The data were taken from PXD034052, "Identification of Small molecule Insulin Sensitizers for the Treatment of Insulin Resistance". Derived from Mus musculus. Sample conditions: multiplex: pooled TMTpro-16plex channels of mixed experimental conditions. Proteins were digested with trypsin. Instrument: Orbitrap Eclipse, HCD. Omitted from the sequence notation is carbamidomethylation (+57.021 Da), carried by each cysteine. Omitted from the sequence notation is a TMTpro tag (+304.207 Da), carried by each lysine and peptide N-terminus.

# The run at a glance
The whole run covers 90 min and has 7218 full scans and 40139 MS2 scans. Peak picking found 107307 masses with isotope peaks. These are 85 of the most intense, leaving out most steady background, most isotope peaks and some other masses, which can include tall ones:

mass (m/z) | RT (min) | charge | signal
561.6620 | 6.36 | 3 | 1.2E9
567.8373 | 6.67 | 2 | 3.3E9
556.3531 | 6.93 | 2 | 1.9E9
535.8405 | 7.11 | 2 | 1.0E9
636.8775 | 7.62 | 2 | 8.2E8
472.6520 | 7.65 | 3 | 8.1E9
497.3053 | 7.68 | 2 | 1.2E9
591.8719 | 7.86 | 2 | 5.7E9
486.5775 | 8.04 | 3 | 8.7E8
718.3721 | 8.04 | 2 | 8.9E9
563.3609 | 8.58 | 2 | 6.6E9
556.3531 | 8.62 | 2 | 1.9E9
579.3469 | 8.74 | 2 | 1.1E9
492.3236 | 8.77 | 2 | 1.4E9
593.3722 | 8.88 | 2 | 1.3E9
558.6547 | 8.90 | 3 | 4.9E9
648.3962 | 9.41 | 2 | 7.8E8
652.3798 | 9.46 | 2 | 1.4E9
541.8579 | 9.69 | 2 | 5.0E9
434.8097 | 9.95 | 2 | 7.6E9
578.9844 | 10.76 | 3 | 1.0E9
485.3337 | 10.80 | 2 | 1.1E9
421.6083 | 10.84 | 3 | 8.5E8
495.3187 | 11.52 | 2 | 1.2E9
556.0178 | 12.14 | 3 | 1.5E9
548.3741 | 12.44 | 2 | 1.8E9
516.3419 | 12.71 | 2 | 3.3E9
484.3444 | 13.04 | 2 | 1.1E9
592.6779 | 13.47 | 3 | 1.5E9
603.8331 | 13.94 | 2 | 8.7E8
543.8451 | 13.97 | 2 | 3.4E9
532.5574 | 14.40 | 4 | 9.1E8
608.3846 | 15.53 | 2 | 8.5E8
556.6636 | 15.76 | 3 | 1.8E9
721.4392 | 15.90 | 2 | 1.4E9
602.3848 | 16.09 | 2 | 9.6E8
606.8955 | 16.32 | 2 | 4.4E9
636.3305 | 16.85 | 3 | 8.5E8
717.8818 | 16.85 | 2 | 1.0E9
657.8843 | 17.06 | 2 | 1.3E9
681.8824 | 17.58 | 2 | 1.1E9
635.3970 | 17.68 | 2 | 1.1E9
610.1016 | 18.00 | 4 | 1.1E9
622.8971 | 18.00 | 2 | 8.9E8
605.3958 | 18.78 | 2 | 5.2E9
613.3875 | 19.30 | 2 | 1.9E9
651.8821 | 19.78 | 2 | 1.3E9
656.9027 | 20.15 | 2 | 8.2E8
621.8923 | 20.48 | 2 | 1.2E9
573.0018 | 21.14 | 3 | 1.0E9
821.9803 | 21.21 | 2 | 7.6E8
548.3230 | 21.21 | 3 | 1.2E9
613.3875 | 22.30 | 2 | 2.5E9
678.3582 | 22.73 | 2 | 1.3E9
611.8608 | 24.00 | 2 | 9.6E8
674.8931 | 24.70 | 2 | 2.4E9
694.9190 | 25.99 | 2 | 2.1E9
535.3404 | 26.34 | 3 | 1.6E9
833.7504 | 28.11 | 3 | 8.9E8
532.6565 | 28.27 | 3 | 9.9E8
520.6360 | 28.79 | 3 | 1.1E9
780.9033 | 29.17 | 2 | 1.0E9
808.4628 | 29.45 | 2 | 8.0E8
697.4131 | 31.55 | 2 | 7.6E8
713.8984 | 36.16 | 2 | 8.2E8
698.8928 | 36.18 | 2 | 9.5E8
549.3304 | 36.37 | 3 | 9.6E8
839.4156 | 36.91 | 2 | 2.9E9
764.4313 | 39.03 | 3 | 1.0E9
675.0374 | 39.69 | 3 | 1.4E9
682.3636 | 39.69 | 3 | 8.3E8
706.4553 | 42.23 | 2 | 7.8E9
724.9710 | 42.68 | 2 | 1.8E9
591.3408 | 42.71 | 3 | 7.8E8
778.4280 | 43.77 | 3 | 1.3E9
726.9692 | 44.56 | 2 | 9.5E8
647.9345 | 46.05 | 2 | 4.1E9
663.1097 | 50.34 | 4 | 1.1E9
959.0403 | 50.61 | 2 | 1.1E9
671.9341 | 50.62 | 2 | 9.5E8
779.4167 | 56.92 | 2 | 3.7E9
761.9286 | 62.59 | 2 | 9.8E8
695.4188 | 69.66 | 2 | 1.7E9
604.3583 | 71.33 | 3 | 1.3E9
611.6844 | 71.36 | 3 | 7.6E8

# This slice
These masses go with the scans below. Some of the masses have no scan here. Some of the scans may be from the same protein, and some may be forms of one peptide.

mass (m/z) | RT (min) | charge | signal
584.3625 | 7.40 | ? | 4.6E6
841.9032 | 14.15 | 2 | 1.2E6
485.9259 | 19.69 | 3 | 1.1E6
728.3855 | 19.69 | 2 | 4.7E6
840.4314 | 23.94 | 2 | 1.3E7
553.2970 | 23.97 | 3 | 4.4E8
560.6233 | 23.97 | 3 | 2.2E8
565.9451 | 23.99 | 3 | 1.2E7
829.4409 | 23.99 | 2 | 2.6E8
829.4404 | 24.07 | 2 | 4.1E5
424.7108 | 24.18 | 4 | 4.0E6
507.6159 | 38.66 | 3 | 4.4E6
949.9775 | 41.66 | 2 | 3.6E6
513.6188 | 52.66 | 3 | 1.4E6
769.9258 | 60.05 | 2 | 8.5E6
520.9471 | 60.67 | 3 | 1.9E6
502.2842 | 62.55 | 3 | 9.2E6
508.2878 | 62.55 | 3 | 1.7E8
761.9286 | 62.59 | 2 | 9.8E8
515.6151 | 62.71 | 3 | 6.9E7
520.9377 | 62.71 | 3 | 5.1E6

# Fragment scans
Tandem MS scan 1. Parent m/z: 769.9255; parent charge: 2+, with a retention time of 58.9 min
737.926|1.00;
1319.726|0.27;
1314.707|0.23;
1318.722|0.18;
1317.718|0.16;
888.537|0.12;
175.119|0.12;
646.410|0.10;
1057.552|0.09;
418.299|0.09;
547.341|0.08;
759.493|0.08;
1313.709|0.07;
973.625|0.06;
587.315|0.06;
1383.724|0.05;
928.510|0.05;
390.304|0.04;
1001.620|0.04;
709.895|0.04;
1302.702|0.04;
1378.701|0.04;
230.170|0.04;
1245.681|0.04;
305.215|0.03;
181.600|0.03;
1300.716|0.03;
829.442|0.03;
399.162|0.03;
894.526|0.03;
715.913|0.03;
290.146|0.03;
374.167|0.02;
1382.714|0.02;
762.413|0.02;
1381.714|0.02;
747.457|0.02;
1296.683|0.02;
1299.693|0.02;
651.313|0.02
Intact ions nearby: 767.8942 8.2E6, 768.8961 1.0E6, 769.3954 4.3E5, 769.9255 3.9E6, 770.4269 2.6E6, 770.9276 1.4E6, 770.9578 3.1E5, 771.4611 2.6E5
Ranking:
#1 IEVIEIM[+15.9949]TDR, very strong
Protein: Heterogeneous nuclear ribonucleoprotein A1 (Hnrnpa1, P49312)
Peak identities:
* 737.926 = precursor-CH4SO++
* 888.537 = b5+
* 175.119 = y1+
* 646.410 = b3+
* 1057.552 = y9-CH4SO+
* 418.299 = b1+
* 547.341 = b2+
* 759.493 = b4+
* 973.625 = a6+
* 587.315 = y5-CH4SO+
* 928.510 = y8-CH4SO+
* 390.304 = a1+
* 1001.620 = b6+
* 305.215 = intact tag
* 829.442 = y7-CH4SO+
* 290.146 = y2+
* 374.167 = y3-NH3+
* 651.313 = y5+

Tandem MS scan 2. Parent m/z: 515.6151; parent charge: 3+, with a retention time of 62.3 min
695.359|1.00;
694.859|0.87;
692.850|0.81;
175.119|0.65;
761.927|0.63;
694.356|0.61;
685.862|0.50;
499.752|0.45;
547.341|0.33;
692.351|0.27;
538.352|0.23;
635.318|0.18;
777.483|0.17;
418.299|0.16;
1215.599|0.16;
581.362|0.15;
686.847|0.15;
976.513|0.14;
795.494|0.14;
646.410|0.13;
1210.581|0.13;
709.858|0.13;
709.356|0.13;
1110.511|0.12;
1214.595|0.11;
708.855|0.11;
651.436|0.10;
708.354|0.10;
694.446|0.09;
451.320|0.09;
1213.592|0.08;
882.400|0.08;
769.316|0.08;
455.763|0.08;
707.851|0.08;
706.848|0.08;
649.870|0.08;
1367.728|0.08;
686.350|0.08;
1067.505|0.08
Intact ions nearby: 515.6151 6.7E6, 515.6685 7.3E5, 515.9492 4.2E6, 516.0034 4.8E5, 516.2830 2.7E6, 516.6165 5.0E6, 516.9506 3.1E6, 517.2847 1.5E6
Compared with scan 1, this peptide measures about 5.99 Da heavier. The peaks in common include scan 1's b1+, b2+, b3+ and y1+.
Ranking:
#1 IEVIEIMTDR + a sodium ion in place of a proton (+21.982 Da) (site open), strong
Protein: Heterogeneous nuclear ribonucleoprotein A1 (Hnrnpa1, P49312)
Peak identities:
* 175.119 = y1+
* 499.752 = y8++
* 547.341 = b2+
* 635.318 = y5+
* 418.299 = b1+
* 646.410 = b3+
* 1110.511 = y9-NH3+
* 882.400 = y7-NH3+
* 769.316 = y6-NH3+

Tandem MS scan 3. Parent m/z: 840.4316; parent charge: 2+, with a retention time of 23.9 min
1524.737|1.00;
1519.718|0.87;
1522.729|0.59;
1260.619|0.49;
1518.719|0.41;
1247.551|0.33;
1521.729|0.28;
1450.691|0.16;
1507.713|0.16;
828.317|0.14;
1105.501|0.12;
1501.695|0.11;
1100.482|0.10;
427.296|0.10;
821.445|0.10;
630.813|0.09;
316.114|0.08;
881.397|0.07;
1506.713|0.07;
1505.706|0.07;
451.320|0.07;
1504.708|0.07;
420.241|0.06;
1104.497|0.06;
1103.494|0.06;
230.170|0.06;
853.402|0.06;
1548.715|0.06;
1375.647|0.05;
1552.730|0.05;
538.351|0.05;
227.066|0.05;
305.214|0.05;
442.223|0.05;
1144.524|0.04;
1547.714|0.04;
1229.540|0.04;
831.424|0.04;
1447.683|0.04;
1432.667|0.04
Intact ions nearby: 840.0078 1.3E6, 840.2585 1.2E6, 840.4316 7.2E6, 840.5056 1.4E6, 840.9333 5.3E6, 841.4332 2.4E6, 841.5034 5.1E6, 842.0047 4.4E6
Ranking: no reliable match

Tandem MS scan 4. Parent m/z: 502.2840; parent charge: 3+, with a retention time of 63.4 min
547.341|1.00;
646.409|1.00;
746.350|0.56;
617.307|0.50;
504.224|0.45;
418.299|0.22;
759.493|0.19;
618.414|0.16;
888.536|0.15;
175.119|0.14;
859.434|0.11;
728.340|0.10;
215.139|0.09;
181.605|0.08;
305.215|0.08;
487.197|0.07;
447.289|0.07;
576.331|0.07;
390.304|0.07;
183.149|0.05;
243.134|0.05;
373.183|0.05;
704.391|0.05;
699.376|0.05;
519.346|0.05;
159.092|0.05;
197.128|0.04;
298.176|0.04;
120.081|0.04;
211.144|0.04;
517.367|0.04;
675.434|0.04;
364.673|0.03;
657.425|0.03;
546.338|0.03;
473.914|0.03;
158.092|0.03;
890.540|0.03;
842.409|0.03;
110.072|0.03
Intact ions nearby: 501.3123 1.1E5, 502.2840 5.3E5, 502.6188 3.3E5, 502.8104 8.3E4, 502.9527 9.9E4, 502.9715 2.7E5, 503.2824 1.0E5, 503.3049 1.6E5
Against scan 1, this peptide measures about 34.01 Da lighter. Shared peaks include that scan's b1+, b2+, b3+, b4+, b5+ and y1+. Moved by the same mass: that scan's y5+ to 617.307.
Ranking:
#1 IEVIEIMT[-18.0106]DR, weak
#2 IEVIEIMTD[-18.0106]R, very weak
The fragments leave the site open.
Protein: Heterogeneous nuclear ribonucleoprotein A1 (Hnrnpa1, P49312)
Peak identities (best match):
* 547.341 = b2+
* 646.409 = b3+
* 746.350 = y6+
* 617.307 = y5+
* 504.224 = y4+
* 418.299 = b1+
* 759.493 = b4+
* 618.414 = a3+
* 888.536 = b5+
* 175.119 = y1+
* 859.434 = y7+
* 728.340 = y6-H2O+
* 215.139 = int IE-CO
* 305.215 = intact tag
* 487.197 = y4-NH3+
* 390.304 = a1+
* 243.134 = int IE
* 373.183 = y3+
* 519.346 = a2+
* 364.673 = y6-H2O++
* 158.092 = y1-NH3+
* 842.409 = y7-NH3+

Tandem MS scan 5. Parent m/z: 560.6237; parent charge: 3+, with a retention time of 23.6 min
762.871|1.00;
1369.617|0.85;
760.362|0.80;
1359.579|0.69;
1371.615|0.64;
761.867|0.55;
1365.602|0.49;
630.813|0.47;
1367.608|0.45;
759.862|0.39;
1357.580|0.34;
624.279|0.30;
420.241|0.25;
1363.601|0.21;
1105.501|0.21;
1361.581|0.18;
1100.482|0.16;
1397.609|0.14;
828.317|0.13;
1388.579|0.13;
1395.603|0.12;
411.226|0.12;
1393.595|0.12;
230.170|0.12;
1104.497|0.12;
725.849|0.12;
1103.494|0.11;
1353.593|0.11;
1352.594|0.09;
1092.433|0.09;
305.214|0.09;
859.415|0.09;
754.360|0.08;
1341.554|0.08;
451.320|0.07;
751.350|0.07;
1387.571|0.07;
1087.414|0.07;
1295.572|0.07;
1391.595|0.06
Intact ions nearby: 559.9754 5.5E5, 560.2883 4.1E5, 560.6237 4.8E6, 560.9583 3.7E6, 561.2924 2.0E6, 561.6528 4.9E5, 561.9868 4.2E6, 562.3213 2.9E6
Ranking: not identified

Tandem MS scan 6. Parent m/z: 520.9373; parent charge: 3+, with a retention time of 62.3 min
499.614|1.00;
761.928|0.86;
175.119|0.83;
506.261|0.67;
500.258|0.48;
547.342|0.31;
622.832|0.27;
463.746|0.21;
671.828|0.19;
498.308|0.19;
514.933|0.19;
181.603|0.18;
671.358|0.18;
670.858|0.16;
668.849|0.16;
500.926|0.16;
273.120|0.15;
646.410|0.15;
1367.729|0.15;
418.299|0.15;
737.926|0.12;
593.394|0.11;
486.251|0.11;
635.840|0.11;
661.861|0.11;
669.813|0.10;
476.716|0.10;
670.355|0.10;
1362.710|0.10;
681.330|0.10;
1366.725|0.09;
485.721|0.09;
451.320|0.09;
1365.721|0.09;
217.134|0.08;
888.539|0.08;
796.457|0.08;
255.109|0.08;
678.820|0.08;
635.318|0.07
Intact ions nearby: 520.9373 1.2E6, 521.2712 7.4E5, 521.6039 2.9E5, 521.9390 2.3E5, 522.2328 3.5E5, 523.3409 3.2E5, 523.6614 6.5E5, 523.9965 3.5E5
Relative to scan 2, this peptide measures about 15.97 Da heavier. Shared peaks include scan 2's b1+, b2+, b3+, y1+ and y5+.
Ranking:
#1 IEVIEIMTDR + a calcium ion in place of two protons (+37.947 Da) (site open), strong
Protein: Heterogeneous nuclear ribonucleoprotein A1 (Hnrnpa1, P49312)
Peak identities:
* 175.119 = y1+
* 547.342 = b2+
* 514.933 = precursor-H2O+++
* 273.120 = y2-NH3+
* 646.410 = b3+
* 418.299 = b1+
* 635.318 = y5+

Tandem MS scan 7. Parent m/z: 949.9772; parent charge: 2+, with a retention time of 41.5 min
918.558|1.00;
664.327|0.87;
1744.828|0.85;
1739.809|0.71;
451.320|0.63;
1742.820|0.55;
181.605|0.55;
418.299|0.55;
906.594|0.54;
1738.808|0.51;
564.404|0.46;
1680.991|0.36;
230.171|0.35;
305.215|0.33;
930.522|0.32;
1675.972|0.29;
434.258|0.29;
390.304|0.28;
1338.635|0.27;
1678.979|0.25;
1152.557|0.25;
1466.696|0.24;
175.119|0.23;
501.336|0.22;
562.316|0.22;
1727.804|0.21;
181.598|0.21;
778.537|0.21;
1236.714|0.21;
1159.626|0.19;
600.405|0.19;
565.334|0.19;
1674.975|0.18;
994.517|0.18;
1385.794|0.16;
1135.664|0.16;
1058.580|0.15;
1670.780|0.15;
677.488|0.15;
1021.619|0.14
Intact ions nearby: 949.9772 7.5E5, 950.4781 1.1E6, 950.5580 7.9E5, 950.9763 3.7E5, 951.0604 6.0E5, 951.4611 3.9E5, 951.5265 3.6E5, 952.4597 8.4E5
Ranking:
#1 EQWGTLTDCVVMR, moderate
Protein: Heterogeneous nuclear ribonucleoprotein A1 (Hnrnpa1, P49312), if the peptide is right
Peak identities:
* 664.327 = y5+
* 305.215 = intact tag
* 434.258 = b1+
* 175.119 = y1+
* 562.316 = b2+

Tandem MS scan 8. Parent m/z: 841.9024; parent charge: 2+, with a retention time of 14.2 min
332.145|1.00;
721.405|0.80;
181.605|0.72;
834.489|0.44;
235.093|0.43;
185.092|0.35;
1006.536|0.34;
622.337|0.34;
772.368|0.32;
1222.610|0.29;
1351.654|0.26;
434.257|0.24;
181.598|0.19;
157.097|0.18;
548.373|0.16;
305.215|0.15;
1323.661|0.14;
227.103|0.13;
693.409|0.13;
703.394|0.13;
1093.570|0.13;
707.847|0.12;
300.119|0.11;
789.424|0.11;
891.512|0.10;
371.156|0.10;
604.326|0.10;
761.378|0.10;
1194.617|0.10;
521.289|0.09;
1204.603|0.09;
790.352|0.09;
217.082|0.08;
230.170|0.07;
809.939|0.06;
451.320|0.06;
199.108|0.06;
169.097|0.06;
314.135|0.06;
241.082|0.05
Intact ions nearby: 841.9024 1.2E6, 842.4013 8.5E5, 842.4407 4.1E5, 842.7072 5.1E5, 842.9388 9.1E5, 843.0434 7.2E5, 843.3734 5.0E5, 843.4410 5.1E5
Ranking:
#1 ESTVLGDSEEPSE, very strong
Protein: Rab proteins geranylgeranyltransferase component A 1 (Chm, Q9QXG2)
Peak identities:
* 332.145 = y3+
* 721.405 = b4+
* 834.489 = b5+
* 235.093 = y2+
* 185.092 = int PS
* 1006.536 = b7+
* 622.337 = b3+
* 1222.610 = b9+
* 1351.654 = b10+
* 434.257 = b1+
* 157.097 = int PS-CO
* 305.215 = intact tag
* 1323.661 = a10+
* 227.103 = int EP
* 693.409 = a4+
* 703.394 = b4-H2O+
* 1093.570 = b8+
* 891.512 = b6+
* 604.326 = b3-H2O+
* 1194.617 = a9+
* 521.289 = b2+
* 1204.603 = b9-H2O+
* 217.082 = y2-H2O+
* 199.108 = int EP-CO
* 314.135 = y3-H2O+

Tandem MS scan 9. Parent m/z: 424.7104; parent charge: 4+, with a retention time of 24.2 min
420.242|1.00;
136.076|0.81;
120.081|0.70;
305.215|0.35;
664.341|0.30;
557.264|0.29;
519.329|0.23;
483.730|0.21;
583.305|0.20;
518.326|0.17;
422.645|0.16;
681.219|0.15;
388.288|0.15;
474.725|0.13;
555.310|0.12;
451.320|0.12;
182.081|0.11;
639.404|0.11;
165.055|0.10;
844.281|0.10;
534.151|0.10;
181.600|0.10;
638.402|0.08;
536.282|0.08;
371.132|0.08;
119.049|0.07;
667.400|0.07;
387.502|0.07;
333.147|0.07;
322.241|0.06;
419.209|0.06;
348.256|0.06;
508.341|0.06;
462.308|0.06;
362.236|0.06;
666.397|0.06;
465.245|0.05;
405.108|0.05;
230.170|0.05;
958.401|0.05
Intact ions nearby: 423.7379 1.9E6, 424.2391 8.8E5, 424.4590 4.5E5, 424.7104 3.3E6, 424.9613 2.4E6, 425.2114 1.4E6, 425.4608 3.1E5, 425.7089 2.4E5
Ranking:
#1 DYFEQYGK, carrying a calcium ion in place of two protons (+37.947 Da) at an undetermined site, strong
Protein: Heterogeneous nuclear ribonucleoprotein A1 (Hnrnpa1, P49312)
Peak identities:
* 420.242 = b1+
* 136.076 = imm Y
* 120.081 = imm F
* 305.215 = intact tag
* 557.264 = y6++
* 483.730 = y5++
* 583.305 = b2+
* 474.725 = y5-H2O++
* 555.310 = a2+
* 451.320 = y1+
* 508.341 = y2+

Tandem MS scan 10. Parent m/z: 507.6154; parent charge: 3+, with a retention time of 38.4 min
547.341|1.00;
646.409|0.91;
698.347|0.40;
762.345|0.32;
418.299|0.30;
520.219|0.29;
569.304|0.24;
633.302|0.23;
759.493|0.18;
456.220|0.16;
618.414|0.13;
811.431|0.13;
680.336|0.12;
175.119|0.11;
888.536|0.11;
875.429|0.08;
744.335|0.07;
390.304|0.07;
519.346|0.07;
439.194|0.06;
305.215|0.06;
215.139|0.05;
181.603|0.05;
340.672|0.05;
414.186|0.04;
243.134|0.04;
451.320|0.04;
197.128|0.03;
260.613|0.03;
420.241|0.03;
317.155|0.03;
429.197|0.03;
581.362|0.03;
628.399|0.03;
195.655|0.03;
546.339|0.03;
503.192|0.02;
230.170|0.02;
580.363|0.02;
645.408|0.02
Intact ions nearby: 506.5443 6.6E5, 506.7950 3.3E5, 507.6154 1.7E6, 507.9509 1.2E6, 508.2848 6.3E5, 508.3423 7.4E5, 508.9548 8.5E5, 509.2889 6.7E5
Against scan 1, this peptide measures about 18.01 Da lighter. Shared peaks include that scan's b1+, b2+, b3+, b4+, b5+ and y1+. Moved by the same mass: that scan's y5+ to 633.302.
Ranking:
#1 IEVIEIM[+15.9949]T[-18.0106]DR, weak
#2 IEVIEIM[+15.9949]TD[-18.0106]R, very weak
The fragments leave the site open.
Protein: Heterogeneous nuclear ribonucleoprotein A1 (Hnrnpa1, P49312)
Peak identities (best match):
* 547.341 = b2+
* 646.409 = b3+
* 698.347 = y6-CH4SO+
* 762.345 = y6+
* 418.299 = b1+
* 520.219 = y4+
* 569.304 = y5-CH4SO+
* 633.302 = y5+
* 759.493 = b4+
* 456.220 = y4-CH4SO+
* 618.414 = a3+
* 811.431 = y7-CH4SO+
* 175.119 = y1+
* 888.536 = b5+
* 875.429 = y7+
* 744.335 = y6-H2O+
* 390.304 = a1+
* 519.346 = a2+
* 305.215 = intact tag
* 215.139 = int IE-CO
* 243.134 = int IE
* 260.613 = y4++
* 317.155 = y5++
* 628.399 = b3-H2O+
* 503.192 = y4-NH3+

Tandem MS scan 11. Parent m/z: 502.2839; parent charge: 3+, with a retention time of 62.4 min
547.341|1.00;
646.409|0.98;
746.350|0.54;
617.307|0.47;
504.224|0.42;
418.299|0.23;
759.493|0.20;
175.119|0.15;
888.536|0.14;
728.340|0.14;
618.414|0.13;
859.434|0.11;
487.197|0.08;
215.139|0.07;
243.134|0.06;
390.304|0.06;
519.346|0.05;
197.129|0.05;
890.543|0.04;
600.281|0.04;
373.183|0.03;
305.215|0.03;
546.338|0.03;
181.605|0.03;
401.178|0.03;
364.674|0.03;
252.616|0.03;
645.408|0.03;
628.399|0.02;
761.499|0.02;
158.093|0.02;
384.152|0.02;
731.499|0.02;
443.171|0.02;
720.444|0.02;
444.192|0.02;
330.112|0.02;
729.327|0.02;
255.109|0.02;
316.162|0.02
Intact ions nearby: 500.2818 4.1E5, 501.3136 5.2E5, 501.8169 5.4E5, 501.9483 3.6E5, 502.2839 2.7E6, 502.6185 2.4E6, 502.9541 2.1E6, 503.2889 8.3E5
Compared with scan 1, this peptide measures about 34.01 Da lighter. Recurring here: that scan's b1+, b2+, b3+, b4+, b5+ and y1+. Shifted by that mass: scan 1's y5+ to 617.307.
Ranking:
#1 IEVIEIMTD[-18.0106]R, moderate
#2 IEVIEIMT[-18.0106]DR, very weak
The fragments leave the site open.
Protein: Heterogeneous nuclear ribonucleoprotein A1 (Hnrnpa1, P49312)
Peak identities (best match):
* 547.341 = b2+
* 646.409 = b3+
* 746.350 = y6+
* 617.307 = y5+
* 504.224 = y4+
* 418.299 = b1+
* 759.493 = b4+
* 175.119 = y1+
* 888.536 = b5+
* 728.340 = y6-H2O+
* 618.414 = a3+
* 859.434 = y7+
* 487.197 = y4-NH3+
* 215.139 = int IE-CO
* 243.134 = int IE
* 390.304 = a1+
* 519.346 = a2+
* 600.281 = y5-NH3+
* 373.183 = y3+
* 305.215 = intact tag
* 364.674 = y6-H2O++
* 252.616 = y4++
* 628.399 = b3-H2O+
* 158.093 = y1-NH3+
* 731.499 = a4+
* 330.112 = int MTD[-18.0106]
* 729.327 = y6-NH3+
* 255.109 = y2-NH3+

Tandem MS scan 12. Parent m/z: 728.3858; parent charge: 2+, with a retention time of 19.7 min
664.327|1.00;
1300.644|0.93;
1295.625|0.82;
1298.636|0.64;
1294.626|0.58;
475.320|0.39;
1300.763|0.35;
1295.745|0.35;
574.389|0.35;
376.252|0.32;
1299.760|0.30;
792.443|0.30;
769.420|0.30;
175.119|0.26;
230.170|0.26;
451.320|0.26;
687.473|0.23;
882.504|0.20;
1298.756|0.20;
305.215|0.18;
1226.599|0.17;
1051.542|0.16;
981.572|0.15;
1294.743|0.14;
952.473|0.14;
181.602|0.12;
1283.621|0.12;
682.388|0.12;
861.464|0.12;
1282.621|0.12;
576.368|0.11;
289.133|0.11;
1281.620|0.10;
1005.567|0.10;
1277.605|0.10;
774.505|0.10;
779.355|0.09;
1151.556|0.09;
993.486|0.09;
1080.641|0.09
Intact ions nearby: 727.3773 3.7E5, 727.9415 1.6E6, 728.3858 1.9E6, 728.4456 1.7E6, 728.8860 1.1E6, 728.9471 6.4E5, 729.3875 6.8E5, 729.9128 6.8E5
Ranking:
#1 GTLTDCVVMR, very strong
Protein: Heterogeneous nuclear ribonucleoprotein A1 (Hnrnpa1, P49312) (or a close relative)
Peak identities:
* 664.327 = y5+
* 792.443 = b5+
* 175.119 = y1+
* 305.215 = intact tag
* 1051.542 = b7+
* 952.473 = b6+
* 576.368 = b3+
* 289.133 = y2-NH3+
* 779.355 = y6+
* 993.486 = y8+

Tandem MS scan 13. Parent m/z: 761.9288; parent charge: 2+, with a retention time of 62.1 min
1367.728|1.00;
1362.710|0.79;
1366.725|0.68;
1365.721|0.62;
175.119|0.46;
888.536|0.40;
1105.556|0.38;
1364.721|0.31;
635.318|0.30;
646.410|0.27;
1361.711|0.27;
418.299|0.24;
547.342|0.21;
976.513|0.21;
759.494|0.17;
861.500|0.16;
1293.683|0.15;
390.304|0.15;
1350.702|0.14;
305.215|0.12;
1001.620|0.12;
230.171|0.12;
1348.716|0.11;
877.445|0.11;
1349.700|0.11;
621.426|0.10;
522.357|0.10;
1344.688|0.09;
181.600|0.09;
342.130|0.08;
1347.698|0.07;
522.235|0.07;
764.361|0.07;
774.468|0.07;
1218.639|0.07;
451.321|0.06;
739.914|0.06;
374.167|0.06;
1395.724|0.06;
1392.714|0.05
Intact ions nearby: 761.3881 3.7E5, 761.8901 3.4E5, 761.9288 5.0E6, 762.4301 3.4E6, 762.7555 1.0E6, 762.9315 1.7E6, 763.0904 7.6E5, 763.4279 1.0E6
Compared with scan 1, this peptide measures about 15.99 Da lighter. Recurring here: that scan's b1+, b2+, b3+, b4+, b5+, b6+ and y1+. Shifted by that mass: scan 1's y5+ to 635.318.
Ranking:
#1 IEVIEIMTDR, very strong
Protein: Heterogeneous nuclear ribonucleoprotein A1 (Hnrnpa1, P49312)
Peak identities:
* 175.119 = y1+
* 888.536 = b5+
* 1105.556 = y9+
* 635.318 = y5+
* 646.410 = b3+
* 418.299 = b1+
* 547.342 = b2+
* 976.513 = y8+
* 759.494 = b4+
* 390.304 = a1+
* 305.215 = intact tag
* 1001.620 = b6+
* 877.445 = y7+
* 522.235 = y4+
* 764.361 = y6+
* 374.167 = y3-NH3+

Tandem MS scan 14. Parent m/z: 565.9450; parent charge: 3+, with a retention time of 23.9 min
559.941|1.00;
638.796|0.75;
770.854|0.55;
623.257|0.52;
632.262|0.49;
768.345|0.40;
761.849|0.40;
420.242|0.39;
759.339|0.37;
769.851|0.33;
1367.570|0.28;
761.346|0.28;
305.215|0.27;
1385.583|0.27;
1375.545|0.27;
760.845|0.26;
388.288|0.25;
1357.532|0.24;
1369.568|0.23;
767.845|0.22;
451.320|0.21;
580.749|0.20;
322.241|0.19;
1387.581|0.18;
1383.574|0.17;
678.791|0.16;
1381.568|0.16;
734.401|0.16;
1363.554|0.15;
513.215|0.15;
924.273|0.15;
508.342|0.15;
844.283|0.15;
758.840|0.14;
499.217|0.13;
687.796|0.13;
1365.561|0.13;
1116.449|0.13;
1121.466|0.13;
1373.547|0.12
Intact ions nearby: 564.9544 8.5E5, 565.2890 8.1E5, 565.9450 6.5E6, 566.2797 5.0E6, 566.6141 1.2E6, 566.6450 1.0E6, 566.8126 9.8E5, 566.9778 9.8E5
Ranking: not identified

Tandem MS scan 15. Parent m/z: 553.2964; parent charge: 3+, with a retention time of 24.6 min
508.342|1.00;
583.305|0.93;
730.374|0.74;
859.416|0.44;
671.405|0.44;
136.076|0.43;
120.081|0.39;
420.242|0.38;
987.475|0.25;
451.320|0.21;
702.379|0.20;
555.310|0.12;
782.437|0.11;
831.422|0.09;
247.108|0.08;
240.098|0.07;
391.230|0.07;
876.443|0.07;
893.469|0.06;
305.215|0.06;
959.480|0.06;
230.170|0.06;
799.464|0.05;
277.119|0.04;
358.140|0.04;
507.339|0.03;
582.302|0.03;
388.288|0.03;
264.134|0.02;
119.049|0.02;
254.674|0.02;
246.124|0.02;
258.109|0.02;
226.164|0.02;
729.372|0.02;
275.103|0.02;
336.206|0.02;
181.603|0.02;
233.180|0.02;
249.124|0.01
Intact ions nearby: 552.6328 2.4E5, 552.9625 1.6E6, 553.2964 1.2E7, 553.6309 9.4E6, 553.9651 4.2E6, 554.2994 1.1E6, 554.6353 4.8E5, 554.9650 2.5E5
Relative to scan 9, the neutral mass is about 37.95 Da lighter. Shared peaks include that scan's b1+, b2+, y1+ and y2+.
Ranking:
#1 DYFEQYGK, very strong
Protein: Heterogeneous nuclear ribonucleoprotein A1 (Hnrnpa1, P49312)
Peak identities:
* 508.342 = y2+
* 583.305 = b2+
* 730.374 = b3+
* 859.416 = b4+
* 671.405 = y3+
* 136.076 = imm Y
* 120.081 = imm F
* 420.242 = b1+
* 987.475 = b5+
* 451.320 = y1+
* 702.379 = a3+
* 555.310 = a2+
* 782.437 = y4-NH3+
* 831.422 = a4+
* 240.098 = int EQ-H2O
* 305.215 = intact tag
* 959.480 = a5+
* 799.464 = y4+
* 277.119 = int FE
* 254.674 = y2++
* 258.109 = int EQ
* 226.164 = y1++
* 336.206 = y3++
* 249.124 = int FE-CO

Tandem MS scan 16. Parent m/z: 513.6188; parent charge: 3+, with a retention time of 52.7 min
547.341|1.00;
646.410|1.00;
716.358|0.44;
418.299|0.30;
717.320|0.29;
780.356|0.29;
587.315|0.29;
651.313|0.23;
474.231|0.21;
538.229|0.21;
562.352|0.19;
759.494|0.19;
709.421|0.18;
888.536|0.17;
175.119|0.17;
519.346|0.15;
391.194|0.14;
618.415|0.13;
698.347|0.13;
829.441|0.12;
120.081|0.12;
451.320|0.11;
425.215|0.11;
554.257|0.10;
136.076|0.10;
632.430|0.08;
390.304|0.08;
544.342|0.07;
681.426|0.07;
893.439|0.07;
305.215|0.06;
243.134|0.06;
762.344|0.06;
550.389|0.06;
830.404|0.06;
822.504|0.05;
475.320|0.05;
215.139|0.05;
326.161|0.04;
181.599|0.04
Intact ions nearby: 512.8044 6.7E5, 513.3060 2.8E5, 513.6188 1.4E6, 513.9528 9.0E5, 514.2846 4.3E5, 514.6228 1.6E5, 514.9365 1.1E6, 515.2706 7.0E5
The same neutral mass as scan 1, in a different charge state, but 6 min earlier. Shared peaks include scan 1's b1+, b2+, b3+, b4+, b5+, y1+ and y5+.
Ranking:
#1 IEVIEIM[+15.9949]TDR, very strong
Protein: Heterogeneous nuclear ribonucleoprotein A1 (Hnrnpa1, P49312)
Peak identities:
* 547.341 = b2+
* 646.410 = b3+
* 716.358 = y6-CH4SO+
* 418.299 = b1+
* 780.356 = y6+
* 587.315 = y5-CH4SO+
* 651.313 = y5+
* 474.231 = y4-CH4SO+
* 538.229 = y4+
* 759.494 = b4+
* 888.536 = b5+
* 175.119 = y1+
* 519.346 = a2+
* 391.194 = y3+
* 618.415 = a3+
* 829.441 = y7-CH4SO+
* 390.304 = a1+
* 893.439 = y7+
* 305.215 = intact tag
* 243.134 = int IE
* 762.344 = y6-H2O+
* 215.139 = int IE-CO
* 326.161 = y5++

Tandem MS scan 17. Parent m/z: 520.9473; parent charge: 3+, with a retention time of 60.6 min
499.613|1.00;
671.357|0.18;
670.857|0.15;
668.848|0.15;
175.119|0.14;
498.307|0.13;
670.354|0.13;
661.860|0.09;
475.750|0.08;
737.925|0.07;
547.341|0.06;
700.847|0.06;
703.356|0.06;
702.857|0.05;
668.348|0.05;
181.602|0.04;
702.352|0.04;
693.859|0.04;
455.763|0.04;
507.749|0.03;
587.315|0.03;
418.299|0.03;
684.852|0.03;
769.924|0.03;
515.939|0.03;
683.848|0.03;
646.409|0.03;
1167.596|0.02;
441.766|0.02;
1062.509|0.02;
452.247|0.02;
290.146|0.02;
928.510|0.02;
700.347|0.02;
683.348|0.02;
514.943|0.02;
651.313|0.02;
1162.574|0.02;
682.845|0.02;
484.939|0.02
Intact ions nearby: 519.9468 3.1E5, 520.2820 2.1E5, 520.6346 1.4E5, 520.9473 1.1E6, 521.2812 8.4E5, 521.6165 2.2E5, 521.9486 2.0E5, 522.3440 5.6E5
Ranking:
#1 IEVIEIM[+15.9949]TDR with a sodium ion in place of a proton (+21.982 Da); the site is not settled, weak
Protein: Heterogeneous nuclear ribonucleoprotein A1 (Hnrnpa1, P49312), if the peptide is right
Peak identities:
* 499.613 = precursor-CH4SO+++
* 175.119 = y1+
* 475.750 = y8-CH4SO++
* 547.341 = b2+
* 507.749 = y8++
* 587.315 = y5-CH4SO+
* 418.299 = b1+
* 646.409 = b3+
* 290.146 = y2+
* 514.943 = precursor-H2O+++
* 651.313 = y5+

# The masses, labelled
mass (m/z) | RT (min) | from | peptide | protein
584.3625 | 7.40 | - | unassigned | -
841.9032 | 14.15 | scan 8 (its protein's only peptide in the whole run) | ESTVLGDSEEPSE | Chm (rests on one peptide)
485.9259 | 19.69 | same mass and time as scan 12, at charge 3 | GTLTDCVVMR | Hnrnpa1 (or a close relative)
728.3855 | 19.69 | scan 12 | GTLTDCVVMR | Hnrnpa1 (or a close relative)
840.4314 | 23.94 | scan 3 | unassigned | -
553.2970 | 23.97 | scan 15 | DYFEQYGK | Hnrnpa1
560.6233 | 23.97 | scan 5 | unassigned | -
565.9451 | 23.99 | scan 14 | unassigned | -
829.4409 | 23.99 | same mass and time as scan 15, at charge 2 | DYFEQYGK | Hnrnpa1
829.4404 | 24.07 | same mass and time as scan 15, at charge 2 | DYFEQYGK | Hnrnpa1
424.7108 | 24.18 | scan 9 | DYFEQYGK with a calcium ion in place of two protons (+37.947 Da) (unlocalised) | Hnrnpa1
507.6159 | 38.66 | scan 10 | IEVIEIM[+15.9949]T[-18.0106]DR (site uncertain) | Hnrnpa1
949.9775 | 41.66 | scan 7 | EQWGTLTDCVVMR (uncertain) | Hnrnpa1, if the peptide is right
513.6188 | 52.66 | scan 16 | IEVIEIM[+15.9949]TDR | Hnrnpa1
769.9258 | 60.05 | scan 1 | IEVIEIM[+15.9949]TDR | Hnrnpa1
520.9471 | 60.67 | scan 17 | IEVIEIM[+15.9949]TDR, carrying a sodium ion in place of a proton (+21.982 Da) at an undetermined site (only a guess) | Hnrnpa1, if the peptide is right
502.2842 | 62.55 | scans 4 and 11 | IEVIEIMTD[-18.0106]R (site uncertain) | Hnrnpa1
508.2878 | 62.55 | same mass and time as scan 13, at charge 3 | IEVIEIMTDR | Hnrnpa1
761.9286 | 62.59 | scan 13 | IEVIEIMTDR | Hnrnpa1
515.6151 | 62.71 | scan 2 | IEVIEIMTDR with a sodium ion in place of a proton (+21.982 Da); the site is not settled | Hnrnpa1
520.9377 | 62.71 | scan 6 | IEVIEIMTDR and a calcium ion in place of two protons (+37.947 Da), position not fixed by the fragments | Hnrnpa1

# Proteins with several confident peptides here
- Scans 1, 2, 4, 6, 9, 10, 11, 12, 13, 15 and 16: 3 peptides of Heterogeneous nuclear ribonucleoprotein A1 (Hnrnpa1, P49312). These scans cover residues 38-47 and 123-140 of its 320 residues. 1 of the peptides could also come from a close relative. Scans 7 and 17 may belong here too.